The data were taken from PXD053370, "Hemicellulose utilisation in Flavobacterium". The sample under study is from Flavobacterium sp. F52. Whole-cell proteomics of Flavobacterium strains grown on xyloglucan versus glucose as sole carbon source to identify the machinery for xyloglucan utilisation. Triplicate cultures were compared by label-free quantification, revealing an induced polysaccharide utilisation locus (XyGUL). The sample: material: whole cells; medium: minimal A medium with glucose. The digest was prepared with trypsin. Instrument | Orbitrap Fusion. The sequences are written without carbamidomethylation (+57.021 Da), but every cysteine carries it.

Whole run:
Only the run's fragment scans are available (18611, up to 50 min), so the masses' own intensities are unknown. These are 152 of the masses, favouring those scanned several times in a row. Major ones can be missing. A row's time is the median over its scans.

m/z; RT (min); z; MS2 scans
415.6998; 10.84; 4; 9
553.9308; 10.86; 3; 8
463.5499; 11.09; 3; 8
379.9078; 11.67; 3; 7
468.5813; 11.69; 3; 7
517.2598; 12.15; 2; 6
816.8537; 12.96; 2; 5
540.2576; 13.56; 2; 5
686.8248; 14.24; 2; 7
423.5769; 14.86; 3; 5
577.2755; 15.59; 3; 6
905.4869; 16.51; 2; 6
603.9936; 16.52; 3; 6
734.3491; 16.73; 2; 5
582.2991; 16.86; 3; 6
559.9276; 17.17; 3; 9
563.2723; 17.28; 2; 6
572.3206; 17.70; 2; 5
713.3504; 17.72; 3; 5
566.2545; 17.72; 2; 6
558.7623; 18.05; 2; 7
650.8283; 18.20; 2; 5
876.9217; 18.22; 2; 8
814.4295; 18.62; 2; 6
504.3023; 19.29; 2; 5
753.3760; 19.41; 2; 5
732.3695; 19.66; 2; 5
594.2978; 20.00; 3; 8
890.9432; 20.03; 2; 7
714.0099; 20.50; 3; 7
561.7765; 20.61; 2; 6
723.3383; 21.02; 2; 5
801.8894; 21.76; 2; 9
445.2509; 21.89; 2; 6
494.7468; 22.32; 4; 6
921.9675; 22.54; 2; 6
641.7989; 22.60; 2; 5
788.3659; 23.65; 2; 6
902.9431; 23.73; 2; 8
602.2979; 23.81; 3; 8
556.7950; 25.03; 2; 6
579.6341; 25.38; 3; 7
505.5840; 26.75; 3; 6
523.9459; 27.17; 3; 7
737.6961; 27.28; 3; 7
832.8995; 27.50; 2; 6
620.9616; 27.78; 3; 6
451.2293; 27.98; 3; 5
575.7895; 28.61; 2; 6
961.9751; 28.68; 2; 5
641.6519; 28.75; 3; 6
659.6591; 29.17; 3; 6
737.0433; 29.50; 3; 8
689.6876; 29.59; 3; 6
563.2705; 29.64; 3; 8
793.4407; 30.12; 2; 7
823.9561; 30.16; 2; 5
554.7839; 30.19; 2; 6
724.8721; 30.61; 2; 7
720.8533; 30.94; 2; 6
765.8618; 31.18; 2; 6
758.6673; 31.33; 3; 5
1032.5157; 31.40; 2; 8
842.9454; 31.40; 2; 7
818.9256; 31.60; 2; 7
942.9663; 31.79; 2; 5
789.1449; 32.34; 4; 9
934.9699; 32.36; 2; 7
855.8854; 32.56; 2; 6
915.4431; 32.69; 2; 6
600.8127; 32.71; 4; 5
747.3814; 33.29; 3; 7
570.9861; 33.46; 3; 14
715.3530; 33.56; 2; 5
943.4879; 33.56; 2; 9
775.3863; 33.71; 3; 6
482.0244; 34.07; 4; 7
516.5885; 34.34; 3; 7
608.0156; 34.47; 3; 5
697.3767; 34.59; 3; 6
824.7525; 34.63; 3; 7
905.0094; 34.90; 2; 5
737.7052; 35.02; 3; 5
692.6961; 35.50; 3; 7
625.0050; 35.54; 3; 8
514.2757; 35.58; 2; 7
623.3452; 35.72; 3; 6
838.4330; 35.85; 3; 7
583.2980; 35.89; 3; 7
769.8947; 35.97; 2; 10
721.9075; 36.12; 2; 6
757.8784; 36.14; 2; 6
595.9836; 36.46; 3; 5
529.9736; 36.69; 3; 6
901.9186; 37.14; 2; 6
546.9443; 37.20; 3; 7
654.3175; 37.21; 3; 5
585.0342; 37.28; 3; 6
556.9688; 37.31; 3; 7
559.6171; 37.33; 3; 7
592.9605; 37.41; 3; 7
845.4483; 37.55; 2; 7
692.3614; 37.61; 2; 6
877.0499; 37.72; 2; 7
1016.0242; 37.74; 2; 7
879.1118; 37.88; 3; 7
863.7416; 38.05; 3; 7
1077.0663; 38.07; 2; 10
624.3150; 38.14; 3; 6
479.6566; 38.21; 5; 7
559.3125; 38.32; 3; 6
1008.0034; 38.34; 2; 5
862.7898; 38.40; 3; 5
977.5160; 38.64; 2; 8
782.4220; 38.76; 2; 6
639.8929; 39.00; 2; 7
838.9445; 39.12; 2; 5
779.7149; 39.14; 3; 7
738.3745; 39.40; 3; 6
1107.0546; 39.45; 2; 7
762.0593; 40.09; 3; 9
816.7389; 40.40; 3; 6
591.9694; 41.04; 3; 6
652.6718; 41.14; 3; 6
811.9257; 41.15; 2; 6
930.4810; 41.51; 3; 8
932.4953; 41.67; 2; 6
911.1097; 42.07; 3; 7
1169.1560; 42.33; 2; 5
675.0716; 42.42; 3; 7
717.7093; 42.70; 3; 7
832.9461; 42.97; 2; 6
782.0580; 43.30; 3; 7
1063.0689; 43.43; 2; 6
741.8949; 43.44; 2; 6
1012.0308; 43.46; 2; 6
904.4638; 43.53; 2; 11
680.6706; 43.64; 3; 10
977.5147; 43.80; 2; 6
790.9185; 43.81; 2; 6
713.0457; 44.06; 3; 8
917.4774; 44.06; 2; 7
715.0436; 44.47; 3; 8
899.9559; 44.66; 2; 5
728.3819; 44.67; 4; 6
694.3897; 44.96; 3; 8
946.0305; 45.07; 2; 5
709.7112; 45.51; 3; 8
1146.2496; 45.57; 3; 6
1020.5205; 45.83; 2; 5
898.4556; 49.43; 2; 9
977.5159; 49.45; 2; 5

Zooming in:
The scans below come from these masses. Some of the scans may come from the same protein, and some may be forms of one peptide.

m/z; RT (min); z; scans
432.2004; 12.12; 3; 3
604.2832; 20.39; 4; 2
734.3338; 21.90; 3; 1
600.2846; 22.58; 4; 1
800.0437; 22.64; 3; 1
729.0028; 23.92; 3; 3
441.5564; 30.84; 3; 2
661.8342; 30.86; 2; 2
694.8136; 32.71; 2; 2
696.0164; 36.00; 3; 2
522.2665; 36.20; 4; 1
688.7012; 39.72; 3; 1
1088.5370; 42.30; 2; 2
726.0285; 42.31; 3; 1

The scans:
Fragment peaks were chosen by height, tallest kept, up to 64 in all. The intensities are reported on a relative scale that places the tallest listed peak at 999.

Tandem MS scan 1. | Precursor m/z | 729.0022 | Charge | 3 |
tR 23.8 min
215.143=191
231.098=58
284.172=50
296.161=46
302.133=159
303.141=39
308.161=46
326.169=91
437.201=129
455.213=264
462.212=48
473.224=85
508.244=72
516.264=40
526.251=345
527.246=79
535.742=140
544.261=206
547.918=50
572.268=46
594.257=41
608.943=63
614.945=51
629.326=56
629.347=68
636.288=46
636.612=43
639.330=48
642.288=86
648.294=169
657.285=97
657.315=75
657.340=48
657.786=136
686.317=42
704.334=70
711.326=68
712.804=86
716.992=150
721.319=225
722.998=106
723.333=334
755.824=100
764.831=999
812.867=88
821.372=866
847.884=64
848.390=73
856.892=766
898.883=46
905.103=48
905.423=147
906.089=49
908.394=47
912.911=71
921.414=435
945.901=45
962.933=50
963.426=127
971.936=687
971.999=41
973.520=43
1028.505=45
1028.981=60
Call: ELTEALSQQDFHEQNMHK, probability 99%
Matched peaks:
764.831: y12++
821.372: y13++
856.892: y14++
971.936: y16++
921.414: y15++
526.251: b5-H2O
723.333: p-NH3+++
455.213: b4-H2O
721.319: y11++
544.261: b5
215.143: a2
648.294: y16+++
302.133: internal-TEA
535.742: y8++
657.786: y10++ iso1
963.426: y16-NH3++
722.998: p-H2O+++
755.824: y12-H2O++
657.285: y10++
326.169: b3-H2O
812.867: y13-NH3++
712.804: y11-NH3++
473.224: b4
657.315: y5
848.390: y14-NH3++
912.911: y15-NH3++
629.347: a6
847.884: y14-H2O++
231.098: internal-TE
284.172: y2
962.933: y16-H2O++
639.330: b6-H2O
657.340: b6
462.212: y7++
516.264: a5

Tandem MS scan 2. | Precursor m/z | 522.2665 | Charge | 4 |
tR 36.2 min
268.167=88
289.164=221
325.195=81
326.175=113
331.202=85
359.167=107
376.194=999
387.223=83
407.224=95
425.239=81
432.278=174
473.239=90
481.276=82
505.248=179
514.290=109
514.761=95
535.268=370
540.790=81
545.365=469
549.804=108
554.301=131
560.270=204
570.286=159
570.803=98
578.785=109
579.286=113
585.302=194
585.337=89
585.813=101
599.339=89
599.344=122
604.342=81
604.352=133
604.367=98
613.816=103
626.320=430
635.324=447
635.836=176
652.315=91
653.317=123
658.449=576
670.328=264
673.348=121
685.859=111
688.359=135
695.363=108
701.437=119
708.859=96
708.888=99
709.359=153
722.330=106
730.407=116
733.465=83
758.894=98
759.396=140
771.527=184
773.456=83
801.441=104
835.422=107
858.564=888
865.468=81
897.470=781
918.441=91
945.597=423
Call: IAETEKYPHVTFFFSGGR, probability 90%
Matched peaks:
376.194: y4
635.324: b11++
626.320: y11++
535.268: b9++
670.328: y6
289.164: y3
505.248: y5-H2O
709.359: b12++ iso1
359.167: y4-NH3
835.422: b7
708.859: b12++
652.315: y6-H2O
918.441: y8

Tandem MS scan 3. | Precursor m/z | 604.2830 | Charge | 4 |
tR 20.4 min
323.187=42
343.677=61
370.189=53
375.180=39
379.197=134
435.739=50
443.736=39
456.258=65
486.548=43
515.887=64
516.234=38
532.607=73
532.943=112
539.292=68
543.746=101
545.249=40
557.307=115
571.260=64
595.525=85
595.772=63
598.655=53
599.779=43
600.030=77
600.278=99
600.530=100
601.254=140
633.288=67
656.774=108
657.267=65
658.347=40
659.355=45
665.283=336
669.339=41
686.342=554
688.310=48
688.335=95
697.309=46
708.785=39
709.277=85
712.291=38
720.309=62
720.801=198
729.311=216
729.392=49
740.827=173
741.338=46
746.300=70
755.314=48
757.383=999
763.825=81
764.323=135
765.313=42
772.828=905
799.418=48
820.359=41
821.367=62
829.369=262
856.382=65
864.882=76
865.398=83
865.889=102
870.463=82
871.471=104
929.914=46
Call: GRELTEALSQQDFHEQNM[+15.9949]HK, probability 99%
Matched peaks:
757.383: b7
772.828: y12++
686.342: b6
665.283: y10++
829.369: y13++
729.311: y11++
720.801: y11-NH3++
740.827: y12-CH4SO++
601.254: y9++
764.323: y12-NH3++
379.197: b7++
557.307: b5
656.774: y10-NH3++
543.746: y8++
600.530: p-NH3++++ iso2
600.278: p-NH3++++ iso1
870.463: b8
763.825: y12-H2O++
600.030: p-NH3++++
864.882: y14++
539.292: b5-H2O
633.288: y10-CH4SO++
456.258: b4
856.382: y14-NH3++
720.309: y11-H2O++
343.677: b6++
370.189: b7-H2O++
435.739: b8++
729.392: a7
486.548: y11+++
599.779: p-H2O++++
820.359: y13-H2O++
658.347: a6
545.249: y4

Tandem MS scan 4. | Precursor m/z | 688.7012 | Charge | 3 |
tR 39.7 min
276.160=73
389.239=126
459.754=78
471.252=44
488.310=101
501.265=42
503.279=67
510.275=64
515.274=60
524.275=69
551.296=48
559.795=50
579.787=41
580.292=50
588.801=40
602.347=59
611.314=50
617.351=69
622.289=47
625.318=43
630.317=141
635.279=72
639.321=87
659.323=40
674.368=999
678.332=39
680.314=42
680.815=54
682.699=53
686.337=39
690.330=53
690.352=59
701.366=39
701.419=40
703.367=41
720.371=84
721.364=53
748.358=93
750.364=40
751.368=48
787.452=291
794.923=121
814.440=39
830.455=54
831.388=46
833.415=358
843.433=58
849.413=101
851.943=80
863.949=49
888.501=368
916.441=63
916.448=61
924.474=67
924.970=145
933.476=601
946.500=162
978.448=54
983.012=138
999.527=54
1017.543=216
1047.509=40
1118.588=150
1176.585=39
Call: VVYNKDNITETLGEVLEK, probability 99%
Matched peaks:
674.368: y6
933.476: y16++
888.501: y8
833.415: b7
787.452: y7
1017.543: y9
946.500: b8
1118.588: y10
924.970: y16-NH3++
630.317: b11-H2O++
983.012: y17++
389.239: y3
794.923: y14++
488.310: y4
639.321: b11++
851.943: y15++
276.160: y2
524.275: b9++
617.351: y5
924.474: y16-H2O++
515.274: b9-H2O++
843.433: y15-NH3++
999.527: y9-H2O
682.699: p-H2O+++
580.292: b10-NH3++
559.795: y10++
471.252: internal-KDNI
579.787: b10-H2O++
588.801: b10++
1176.585: b10
701.366: b6-H2O

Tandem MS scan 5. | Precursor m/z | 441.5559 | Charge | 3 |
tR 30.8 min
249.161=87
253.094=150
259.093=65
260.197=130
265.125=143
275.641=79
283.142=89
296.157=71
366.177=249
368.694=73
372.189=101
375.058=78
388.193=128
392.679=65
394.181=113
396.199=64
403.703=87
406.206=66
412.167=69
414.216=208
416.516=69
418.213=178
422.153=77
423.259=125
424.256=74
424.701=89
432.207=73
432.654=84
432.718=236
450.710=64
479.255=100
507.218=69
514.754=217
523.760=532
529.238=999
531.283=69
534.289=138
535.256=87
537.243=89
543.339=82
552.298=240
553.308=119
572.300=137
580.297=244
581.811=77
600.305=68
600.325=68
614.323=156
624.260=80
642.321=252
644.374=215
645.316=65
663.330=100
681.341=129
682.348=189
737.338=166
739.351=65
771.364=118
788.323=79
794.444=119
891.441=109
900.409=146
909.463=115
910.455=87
Call: YIHDLEEYIK, probability 99%
Matched peaks:
529.238: b4
523.760: y8++
642.321: b5
366.177: internal-IHD
580.297: y9++
552.298: y4
514.754: y8-H2O++
414.216: b3
253.094: internal-HD
900.409: b7
265.125: b4++
534.289: y4-H2O
260.197: y2
681.341: y5
423.259: y3
794.444: y6
771.364: b6
909.463: y7
891.441: y7-H2O
663.330: y5-H2O
249.161: a2
422.153: internal-EEY
259.093: internal-EE
396.199: b3-H2O
450.710: b7++

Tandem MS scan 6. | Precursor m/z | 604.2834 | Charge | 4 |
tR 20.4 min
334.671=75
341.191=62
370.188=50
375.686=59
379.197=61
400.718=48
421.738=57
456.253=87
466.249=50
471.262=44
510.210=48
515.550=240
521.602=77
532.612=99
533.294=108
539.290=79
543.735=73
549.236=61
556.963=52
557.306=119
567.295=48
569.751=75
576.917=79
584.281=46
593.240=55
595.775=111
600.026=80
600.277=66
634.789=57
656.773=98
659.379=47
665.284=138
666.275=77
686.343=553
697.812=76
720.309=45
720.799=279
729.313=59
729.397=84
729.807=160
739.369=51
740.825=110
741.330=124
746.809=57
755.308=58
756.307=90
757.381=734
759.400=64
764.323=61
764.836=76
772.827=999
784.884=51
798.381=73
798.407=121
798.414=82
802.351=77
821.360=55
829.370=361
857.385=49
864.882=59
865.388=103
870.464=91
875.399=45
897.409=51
The same precursor as scan 3 and at about the same time. The peaks in common include that scan's b7++, b8, y8++, y10++, y11++, y12++, y13++ and y14++.
Call: GRELTEALSQQDFHEQNM[+15.9949]HK, probability 90%
Matched peaks:
772.827: y12++
757.381: b7
686.343: b6
829.370: y13++
720.799: y11-NH3++
515.550: y12+++
665.284: y10++
741.330: y12-CH4SO++ iso1
557.306: b5
740.825: y12-CH4SO++
865.388: y14++ iso1
656.773: y10-NH3++
870.464: b8
456.253: b4
600.026: p-NH3++++
539.290: b5-H2O
802.351: y6
334.671: b6-H2O++
543.735: y8++
798.381: b14-NH3++
600.277: p-NH3++++ iso1
379.197: b7++
764.323: y12-NH3++
864.882: y14++
729.313: y11++
739.369: b7-H2O
370.188: b7-H2O++
720.309: y11-H2O++

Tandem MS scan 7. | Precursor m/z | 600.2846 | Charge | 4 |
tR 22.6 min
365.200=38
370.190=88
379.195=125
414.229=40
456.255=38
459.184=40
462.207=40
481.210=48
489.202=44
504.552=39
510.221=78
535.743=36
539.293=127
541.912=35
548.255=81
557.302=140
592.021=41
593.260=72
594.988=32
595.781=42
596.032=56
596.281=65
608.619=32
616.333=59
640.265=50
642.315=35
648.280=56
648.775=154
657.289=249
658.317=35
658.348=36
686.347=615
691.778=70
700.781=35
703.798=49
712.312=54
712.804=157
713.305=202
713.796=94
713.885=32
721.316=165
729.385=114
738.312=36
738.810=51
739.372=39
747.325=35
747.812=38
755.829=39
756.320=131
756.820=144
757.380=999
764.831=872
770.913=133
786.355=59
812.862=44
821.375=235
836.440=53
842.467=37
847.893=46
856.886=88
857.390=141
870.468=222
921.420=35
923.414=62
Relative to scan 3, the neutral mass is about 15.99 Da lighter. The peaks in common include that scan's b4, b5, b6, b7, b7++ and b8. Shifted by that mass, divided by the ion's charge: scan 3's y8++ to 535.743, y9++ to 593.260, y10++ to 657.289, y11++ to 721.316, y11+++ to 481.210.
Call: GRELTEALSQQDFHEQNMHK, probability 99%
Matched peaks:
757.380: b7
764.831: y12++
686.347: b6
657.289: y10++
821.375: y13++
870.468: b8
713.305: y11-NH3++ iso1
721.316: y11++
712.804: y11-NH3++
648.775: y10-NH3++
756.820: y12-NH3++ iso1
857.390: y14++ iso1
557.302: b5
756.320: y12-NH3++
539.293: b5-H2O
379.195: b7++
729.385: a7
370.190: b7-H2O++
856.886: y14++
510.221: y12+++
593.260: y9++
596.281: p-NH3++++ iso1
923.414: y7
786.355: y6
596.032: p-NH3++++
648.280: y10-H2O++
712.312: y11-H2O++
481.210: y11+++
847.893: y14-H2O++
812.862: y13-NH3++
595.781: p-H2O++++
459.184: internal-SQQD
462.207: y7++
755.829: y12-H2O++
739.372: b7-H2O
456.255: b4
842.467: a8
658.348: a6
535.743: y8++
921.420: y15++

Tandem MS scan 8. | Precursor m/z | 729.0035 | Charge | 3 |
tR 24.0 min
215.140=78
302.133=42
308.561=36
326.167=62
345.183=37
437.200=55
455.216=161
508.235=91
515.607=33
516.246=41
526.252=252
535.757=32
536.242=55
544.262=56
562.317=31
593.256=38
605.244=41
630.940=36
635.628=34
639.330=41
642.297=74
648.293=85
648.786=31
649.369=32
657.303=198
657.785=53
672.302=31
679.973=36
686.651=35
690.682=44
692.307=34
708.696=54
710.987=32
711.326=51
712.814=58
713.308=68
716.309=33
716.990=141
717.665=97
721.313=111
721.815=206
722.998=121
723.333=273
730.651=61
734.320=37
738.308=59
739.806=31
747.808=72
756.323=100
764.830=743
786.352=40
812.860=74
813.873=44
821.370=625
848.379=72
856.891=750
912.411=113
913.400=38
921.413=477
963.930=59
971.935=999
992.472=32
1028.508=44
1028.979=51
The same precursor as scan 1 and at about the same time. Recurring here: scan 1's b5, y11++, y12++, y13++, y14++, y15++, y16++ and y16+++.
Call: ELTEALSQQDFHEQNMHK, probability 99%
Matched peaks:
971.935: y16++
856.891: y14++
764.830: y12++
821.370: y13++
921.413: y15++
723.333: p-H2O+++ iso1
526.252: b5-H2O
455.216: b4-H2O
722.998: p-H2O+++
912.411: y15-H2O++
721.313: y11++
648.293: y16+++
215.140: a2
812.860: y13-NH3++
848.379: y14-NH3++
326.167: b3-H2O
544.262: b5
302.133: internal-TEA
639.330: b6-H2O
786.352: y6
593.256: y9++

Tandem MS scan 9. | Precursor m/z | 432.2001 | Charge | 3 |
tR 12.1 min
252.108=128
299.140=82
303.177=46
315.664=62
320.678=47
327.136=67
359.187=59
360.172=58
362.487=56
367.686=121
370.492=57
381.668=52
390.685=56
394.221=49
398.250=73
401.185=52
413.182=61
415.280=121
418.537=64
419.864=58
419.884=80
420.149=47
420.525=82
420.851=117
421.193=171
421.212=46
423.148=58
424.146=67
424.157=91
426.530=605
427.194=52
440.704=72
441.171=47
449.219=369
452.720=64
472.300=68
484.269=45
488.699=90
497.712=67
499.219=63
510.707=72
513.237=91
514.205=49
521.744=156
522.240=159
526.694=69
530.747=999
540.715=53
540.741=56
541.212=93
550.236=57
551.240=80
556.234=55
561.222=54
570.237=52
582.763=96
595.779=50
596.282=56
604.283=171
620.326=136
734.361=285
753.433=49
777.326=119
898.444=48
Call: SFYYNHAQHK, probability 90%
Matched peaks:
530.747: y8++
426.530: p-NH3+++
449.219: y7++
734.361: y6
604.283: y9++
522.240: y8-NH3++
620.326: y5
252.108: internal-NH
367.686: y6++
440.704: y7-NH3++
497.712: b8-NH3++
596.282: y9-NH3++ iso1
561.222: b4
595.779: y9-NH3++
441.171: internal-YYN

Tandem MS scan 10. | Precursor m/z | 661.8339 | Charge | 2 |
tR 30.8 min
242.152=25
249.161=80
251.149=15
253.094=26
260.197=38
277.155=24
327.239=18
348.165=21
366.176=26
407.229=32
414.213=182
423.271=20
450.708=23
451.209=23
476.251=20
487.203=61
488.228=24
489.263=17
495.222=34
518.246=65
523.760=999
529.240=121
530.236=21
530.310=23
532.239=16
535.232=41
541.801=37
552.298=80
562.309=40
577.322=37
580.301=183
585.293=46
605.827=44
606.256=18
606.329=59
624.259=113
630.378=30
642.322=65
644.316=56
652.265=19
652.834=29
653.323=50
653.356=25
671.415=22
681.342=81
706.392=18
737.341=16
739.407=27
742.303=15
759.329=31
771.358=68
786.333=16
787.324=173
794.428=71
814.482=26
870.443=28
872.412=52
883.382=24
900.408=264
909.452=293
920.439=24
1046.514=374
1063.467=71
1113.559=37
The same neutral mass as scan 5, in a different charge state and at about the same time. Shared peaks include that scan's b7++, y2, y4, y5, y6, y7, y8++ and y9++.
Call: YIHDLEEYIK, probability 99%
Matched peaks:
523.760: y8++
1046.514: y8
909.452: y7
900.408: b7
580.301: y9++
414.213: b3
529.240: b4
681.342: y5
249.161: a2
552.298: y4
1063.467: b8
794.428: y6
771.358: b6
642.322: b5
487.203: internal-DLEE
872.412: a7
653.323: p-NH3++
260.197: y2
495.222: internal-HDLE
652.834: p-H2O++
366.176: internal-IHD
253.094: internal-HD
277.155: b2
451.209: b7++ iso1
450.708: b7++
532.239: b8++
251.149: internal-IH

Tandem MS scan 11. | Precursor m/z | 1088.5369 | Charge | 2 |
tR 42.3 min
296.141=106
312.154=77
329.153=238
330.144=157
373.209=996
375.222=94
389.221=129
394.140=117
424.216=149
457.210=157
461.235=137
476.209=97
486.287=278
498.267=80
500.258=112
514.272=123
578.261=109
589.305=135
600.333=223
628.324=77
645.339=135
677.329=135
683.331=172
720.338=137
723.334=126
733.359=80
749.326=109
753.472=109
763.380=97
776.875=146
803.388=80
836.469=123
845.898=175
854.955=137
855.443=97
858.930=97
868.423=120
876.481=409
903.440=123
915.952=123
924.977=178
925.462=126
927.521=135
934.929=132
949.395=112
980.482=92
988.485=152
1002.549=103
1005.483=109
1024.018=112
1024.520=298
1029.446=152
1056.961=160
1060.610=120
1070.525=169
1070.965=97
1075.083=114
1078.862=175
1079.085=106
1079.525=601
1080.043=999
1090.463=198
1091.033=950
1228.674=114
Call: EAQIFMDNLTHYLNLPEK, probability 99%
Matched peaks:
1080.043: p-NH3++
373.209: y3
1079.525: p-H2O++
876.481: y7
486.287: y4
600.333: y5
845.898: b14++
988.485: y16++
424.216: b4-H2O
720.338: b6
589.305: b5
389.221: internal-QIF
723.334: b12-H2O++
915.952: y15-NH3++
394.140: internal-FMD
949.395: b8
1024.018: y17++
858.930: y14-H2O++

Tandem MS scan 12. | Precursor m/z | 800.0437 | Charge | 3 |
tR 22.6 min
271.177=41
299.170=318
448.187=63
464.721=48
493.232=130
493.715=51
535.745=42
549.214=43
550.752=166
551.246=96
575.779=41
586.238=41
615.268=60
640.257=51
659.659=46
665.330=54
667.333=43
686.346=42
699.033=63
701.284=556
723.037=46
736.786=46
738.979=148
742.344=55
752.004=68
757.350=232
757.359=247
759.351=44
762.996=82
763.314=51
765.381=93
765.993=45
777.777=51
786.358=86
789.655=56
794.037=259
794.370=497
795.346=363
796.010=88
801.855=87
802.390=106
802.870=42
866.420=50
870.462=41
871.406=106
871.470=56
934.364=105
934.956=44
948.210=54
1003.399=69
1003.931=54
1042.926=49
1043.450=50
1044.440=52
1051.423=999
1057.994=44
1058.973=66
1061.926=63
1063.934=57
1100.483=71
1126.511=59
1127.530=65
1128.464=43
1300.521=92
Same neutral mass as scan 7, at another charge and at about the same time. Recurring here: that scan's b6, b8, y6 and y8++.
Call: GRELTEALSQQDFHEQNMHK, probability 90%
Matched peaks:
794.370: p-NH3+++
794.037: p-H2O+++
871.406: b15++
786.358: y6
1126.511: b19++
1057.994: b18++
535.745: y8++
686.346: b6
870.462: b8

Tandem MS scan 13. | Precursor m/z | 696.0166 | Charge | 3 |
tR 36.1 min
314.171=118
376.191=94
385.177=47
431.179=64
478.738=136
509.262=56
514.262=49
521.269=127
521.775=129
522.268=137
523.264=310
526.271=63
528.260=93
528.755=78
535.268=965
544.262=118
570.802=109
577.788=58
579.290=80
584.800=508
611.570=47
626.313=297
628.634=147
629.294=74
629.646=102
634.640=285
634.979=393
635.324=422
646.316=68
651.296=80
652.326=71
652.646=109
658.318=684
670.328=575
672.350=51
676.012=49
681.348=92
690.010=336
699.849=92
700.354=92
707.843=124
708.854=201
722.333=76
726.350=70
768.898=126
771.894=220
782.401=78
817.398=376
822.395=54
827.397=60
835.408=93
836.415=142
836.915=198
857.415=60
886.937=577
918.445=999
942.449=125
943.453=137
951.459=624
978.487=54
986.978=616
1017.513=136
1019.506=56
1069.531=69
The same neutral mass as scan 2, at another charge and at about the same time. Shared peaks include that scan's b7, b9++, b11++, b12++, y4, y6, y8 and y11++.
Call: IAETEKYPHVTFFFSGGR, probability 99%
Matched peaks:
918.445: y8
535.268: b9++
658.318: y17+++
951.459: y16++
986.978: y17++
886.937: y15++
670.328: y6
584.800: b10++
635.324: b11++
634.979: y16+++ iso1
817.398: y7
690.010: p-H2O+++
523.264: y5
626.313: y11++
634.640: y16+++
771.894: y13++
708.854: b12++
836.915: y14++ iso1
836.415: y14++
1017.513: y9
942.449: y16-H2O++
707.843: y12++
544.262: b5
314.171: b3
376.191: y4
835.408: b7
700.354: b12-NH3++
699.849: b12-H2O++
782.401: b13++
652.326: y6-H2O
1069.531: b9
431.179: internal-AETE
526.271: b9-H2O++
827.397: y14-H2O++
577.788: y10++
509.262: y9++
672.350: b6

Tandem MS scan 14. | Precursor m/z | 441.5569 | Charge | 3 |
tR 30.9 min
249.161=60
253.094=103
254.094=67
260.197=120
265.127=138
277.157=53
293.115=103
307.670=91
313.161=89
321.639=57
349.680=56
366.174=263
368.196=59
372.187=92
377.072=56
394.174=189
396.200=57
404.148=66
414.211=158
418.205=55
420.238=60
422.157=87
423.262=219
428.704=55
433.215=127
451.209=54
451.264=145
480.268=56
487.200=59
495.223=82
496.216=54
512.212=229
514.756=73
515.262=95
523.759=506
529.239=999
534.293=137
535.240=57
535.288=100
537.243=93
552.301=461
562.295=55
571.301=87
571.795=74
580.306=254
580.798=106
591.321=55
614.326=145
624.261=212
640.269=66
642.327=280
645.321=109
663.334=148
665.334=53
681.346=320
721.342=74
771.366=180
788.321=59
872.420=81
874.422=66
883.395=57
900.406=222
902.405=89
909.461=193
The same precursor as scan 5 and at about the same time. Shared peaks include scan 5's b7, y2, y3, y4, y5, y7, y8++ and y9++.
Call: YIHDLEEYIK, probability 99%
Matched peaks:
529.239: b4
523.759: y8++
552.301: y4
681.346: y5
642.327: b5
580.306: y9++
900.406: b7
423.262: y3
909.461: y7
771.366: b6
414.211: b3
663.334: y5-H2O
265.127: b4++
534.293: y4-H2O
260.197: y2
253.094: internal-HD
293.115: internal-EY
422.157: internal-EEY
571.301: y9-H2O++
495.223: internal-HDLE
872.420: a7
571.795: y9-NH3++
514.756: y8-H2O++
404.148: internal-EEY-H2O
249.161: a2
396.200: b3-H2O
535.240: internal-LEEY
277.157: b2

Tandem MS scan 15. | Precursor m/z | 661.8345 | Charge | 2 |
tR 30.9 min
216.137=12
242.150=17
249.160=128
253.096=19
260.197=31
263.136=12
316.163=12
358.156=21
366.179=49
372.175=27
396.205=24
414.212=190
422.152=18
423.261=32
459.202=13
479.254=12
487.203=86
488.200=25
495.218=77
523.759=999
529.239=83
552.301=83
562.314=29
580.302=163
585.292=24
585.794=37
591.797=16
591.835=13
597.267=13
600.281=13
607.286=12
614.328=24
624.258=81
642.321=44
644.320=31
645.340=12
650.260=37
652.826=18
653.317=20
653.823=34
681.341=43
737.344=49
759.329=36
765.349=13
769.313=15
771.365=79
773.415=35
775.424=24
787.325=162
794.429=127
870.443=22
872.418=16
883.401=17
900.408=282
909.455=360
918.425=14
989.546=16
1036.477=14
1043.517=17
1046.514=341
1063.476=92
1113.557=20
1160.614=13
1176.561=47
Same precursor as scan 10 and at about the same time. Shared peaks include that scan's y2, y4, y5, y6, y7, y8, y8++ and y9++.
Call: YIHDLEEYIK, probability 99%
Matched peaks:
523.759: y8++
909.455: y7
1046.514: y8
900.408: b7
414.212: b3
580.302: y9++
249.160: a2
794.429: y6
1063.476: b8
487.203: internal-DLEE
529.239: b4
552.301: y4
771.365: b6
495.218: internal-HDLE
366.179: internal-IHD
1176.561: b9
642.321: b5
681.341: y5
423.261: y3
260.197: y2
372.175: internal-LEE
396.205: b3-H2O
614.328: a5
653.317: p-NH3++
422.152: internal-EEY
652.826: p-H2O++
872.418: a7

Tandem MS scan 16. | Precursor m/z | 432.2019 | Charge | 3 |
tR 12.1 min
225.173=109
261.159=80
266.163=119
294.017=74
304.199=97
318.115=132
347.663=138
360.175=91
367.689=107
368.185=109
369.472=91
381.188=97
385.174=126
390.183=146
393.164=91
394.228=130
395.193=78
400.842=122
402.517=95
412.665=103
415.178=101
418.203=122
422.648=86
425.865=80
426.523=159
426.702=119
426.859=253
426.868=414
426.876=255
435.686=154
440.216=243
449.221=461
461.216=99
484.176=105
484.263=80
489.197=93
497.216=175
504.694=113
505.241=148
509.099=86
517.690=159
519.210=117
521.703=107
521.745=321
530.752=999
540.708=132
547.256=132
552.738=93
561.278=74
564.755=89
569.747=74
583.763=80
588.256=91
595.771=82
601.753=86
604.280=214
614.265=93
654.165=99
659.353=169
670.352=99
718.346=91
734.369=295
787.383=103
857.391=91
Same precursor as scan 9 and at about the same time. The peaks in common include scan 9's y6, y6++, y7++, y8++ and y9++.
Call: SFYYNHAQHK, probability 90%
Matched peaks:
530.752: y8++
449.221: y7++
734.369: y6
604.280: y9++
497.216: b8-H2O++
266.163: y2-H2O
367.689: y6++
595.771: y9-NH3++

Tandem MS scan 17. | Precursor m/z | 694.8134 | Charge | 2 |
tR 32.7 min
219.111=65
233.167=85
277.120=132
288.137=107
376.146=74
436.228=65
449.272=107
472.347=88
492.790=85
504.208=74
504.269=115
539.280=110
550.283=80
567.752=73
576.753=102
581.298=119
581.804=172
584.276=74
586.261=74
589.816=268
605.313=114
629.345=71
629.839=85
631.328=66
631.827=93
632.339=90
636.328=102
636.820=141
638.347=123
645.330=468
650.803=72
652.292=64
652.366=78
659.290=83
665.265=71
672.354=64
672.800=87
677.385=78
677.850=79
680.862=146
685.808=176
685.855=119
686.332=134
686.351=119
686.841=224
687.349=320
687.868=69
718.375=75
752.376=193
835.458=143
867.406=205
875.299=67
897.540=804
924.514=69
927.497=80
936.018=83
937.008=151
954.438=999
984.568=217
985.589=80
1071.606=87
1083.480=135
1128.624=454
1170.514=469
Call: AFSESDFTEDLK, probability 99%
Matched peaks:
954.438: y8
1170.514: y10
867.406: y7
752.376: y6
685.808: p-H2O++
1083.480: y9
504.269: y4
605.313: y5
288.137: b3-H2O
576.753: y10-H2O++
659.290: y11++
504.208: b5-H2O
219.111: b2
Looks chimeric with: IFGSSPEAQIIVK, charge 2, m/z 694.89; its peaks: y4 472.347, y8 897.540, y9 984.568, y10 1071.606, y11 1128.624

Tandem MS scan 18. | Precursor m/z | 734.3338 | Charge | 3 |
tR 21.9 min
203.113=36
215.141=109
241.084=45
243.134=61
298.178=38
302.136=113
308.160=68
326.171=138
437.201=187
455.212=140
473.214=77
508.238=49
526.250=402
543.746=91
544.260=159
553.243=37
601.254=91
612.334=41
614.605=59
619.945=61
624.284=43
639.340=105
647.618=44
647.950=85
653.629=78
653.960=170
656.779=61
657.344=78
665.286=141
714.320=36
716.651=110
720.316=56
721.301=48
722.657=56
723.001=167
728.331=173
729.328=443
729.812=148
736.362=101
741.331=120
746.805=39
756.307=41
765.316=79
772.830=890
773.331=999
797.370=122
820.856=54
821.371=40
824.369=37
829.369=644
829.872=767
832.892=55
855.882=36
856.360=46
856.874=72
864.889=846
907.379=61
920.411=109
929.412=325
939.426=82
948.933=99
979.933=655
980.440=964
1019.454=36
Against scan 8, the neutral mass is about 15.99 Da heavier. The peaks in common include scan 8's b5. Shifted by that mass, divided by the ion's charge: scan 8's y9++ to 601.254, y12++ to 772.830, y13++ to 829.369, y14++ to 864.889, y15++ to 929.412.
Call: ELTEALSQQDFHEQNM[+15.9949]HK, probability 99%
Matched peaks:
773.331: y12++ iso1
980.440: y16++ iso1
772.830: y12++
864.889: y14++
829.872: y13++ iso1
979.933: y16++
829.369: y13++
526.250: b5-H2O
929.412: y15++
728.331: p-H2O+++
653.960: y16+++ iso1
544.260: b5
665.286: y10++
455.212: b4-H2O
326.171: b3-H2O
797.370: y13-CH4SO++
302.136: internal-TEA
920.411: y15-H2O++
215.141: a2
639.340: b6-H2O
543.746: y8++
601.254: y9++
653.629: y16+++
657.344: b6
656.779: y10-NH3++
243.134: b2
619.945: y15+++
720.316: y11-H2O++
832.892: y14-CH4SO++
820.856: y13-NH3++
855.882: y14-H2O++

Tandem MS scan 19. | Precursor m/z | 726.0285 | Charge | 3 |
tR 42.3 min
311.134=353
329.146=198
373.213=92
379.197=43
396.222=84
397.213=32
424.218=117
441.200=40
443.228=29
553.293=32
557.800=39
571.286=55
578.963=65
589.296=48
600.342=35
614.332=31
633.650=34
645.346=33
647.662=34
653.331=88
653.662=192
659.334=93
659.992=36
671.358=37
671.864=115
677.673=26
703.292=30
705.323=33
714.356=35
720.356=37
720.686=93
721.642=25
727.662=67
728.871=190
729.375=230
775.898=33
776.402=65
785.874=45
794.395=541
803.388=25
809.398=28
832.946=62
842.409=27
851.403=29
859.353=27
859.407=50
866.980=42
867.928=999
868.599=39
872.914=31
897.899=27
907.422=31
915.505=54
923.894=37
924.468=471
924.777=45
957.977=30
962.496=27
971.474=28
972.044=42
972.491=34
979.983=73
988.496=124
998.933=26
The same neutral mass as scan 11, in a different charge state and at about the same time. Recurring here: that scan's b5, y3, y5 and y16++.
Call: EAQIFMDNLTHYLNLPEK, probability 99%
Matched peaks:
867.928: y14++
794.395: y13++
924.468: y15++
311.134: b3-H2O
729.375: y12++ iso1
329.146: b3
728.871: y12++
988.496: y16++
424.218: b4-H2O
720.686: p-NH3+++ iso1
659.334: y16+++
373.213: y3
979.983: y16-NH3++
571.286: b5-H2O
859.407: y14-NH3++
589.296: b5
785.874: y13-NH3++
557.800: y9++
671.358: y11++
720.356: p-NH3+++
600.342: y5
614.332: y10++

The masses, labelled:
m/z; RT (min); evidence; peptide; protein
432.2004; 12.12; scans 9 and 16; SFYYNHAQHK; -
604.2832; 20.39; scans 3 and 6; GRELTEALSQQDFHEQNM[+15.9949]HK; gpmI
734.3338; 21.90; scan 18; ELTEALSQQDFHEQNM[+15.9949]HK; gpmI
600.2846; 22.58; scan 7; GRELTEALSQQDFHEQNMHK; gpmI
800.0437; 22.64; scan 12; GRELTEALSQQDFHEQNMHK; gpmI
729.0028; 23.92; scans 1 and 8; ELTEALSQQDFHEQNMHK; gpmI
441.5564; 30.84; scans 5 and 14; YIHDLEEYIK; gpmI
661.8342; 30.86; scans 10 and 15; YIHDLEEYIK; gpmI
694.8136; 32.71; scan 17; AFSESDFTEDLK; -
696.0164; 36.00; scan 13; IAETEKYPHVTFFFSGGR; gpmI
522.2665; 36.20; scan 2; IAETEKYPHVTFFFSGGR; gpmI
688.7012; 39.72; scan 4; VVYNKDNITETLGEVLEK; gpmI
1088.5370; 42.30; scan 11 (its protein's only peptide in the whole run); EAQIFMDNLTHYLNLPEK; Type 11 methyltransferase (A0A444VTN2) (rests on one peptide)
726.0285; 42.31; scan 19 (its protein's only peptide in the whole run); EAQIFMDNLTHYLNLPEK; Type 11 methyltransferase (A0A444VTN2) (rests on one peptide)

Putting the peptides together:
- Scans 1, 2, 3, 4, 5, 6, 7, 8, 10, 12, 13, 14, 15 and 18: 5 peptides of 2,3-bisphosphoglycerate-independent phosphoglycerate mutase (gpmI, A0ABY0M3L5, Flavobacterium anhuiense). These scans cover residues 162-171, 263-282, 302-319 and 327-344 of its 505 residues.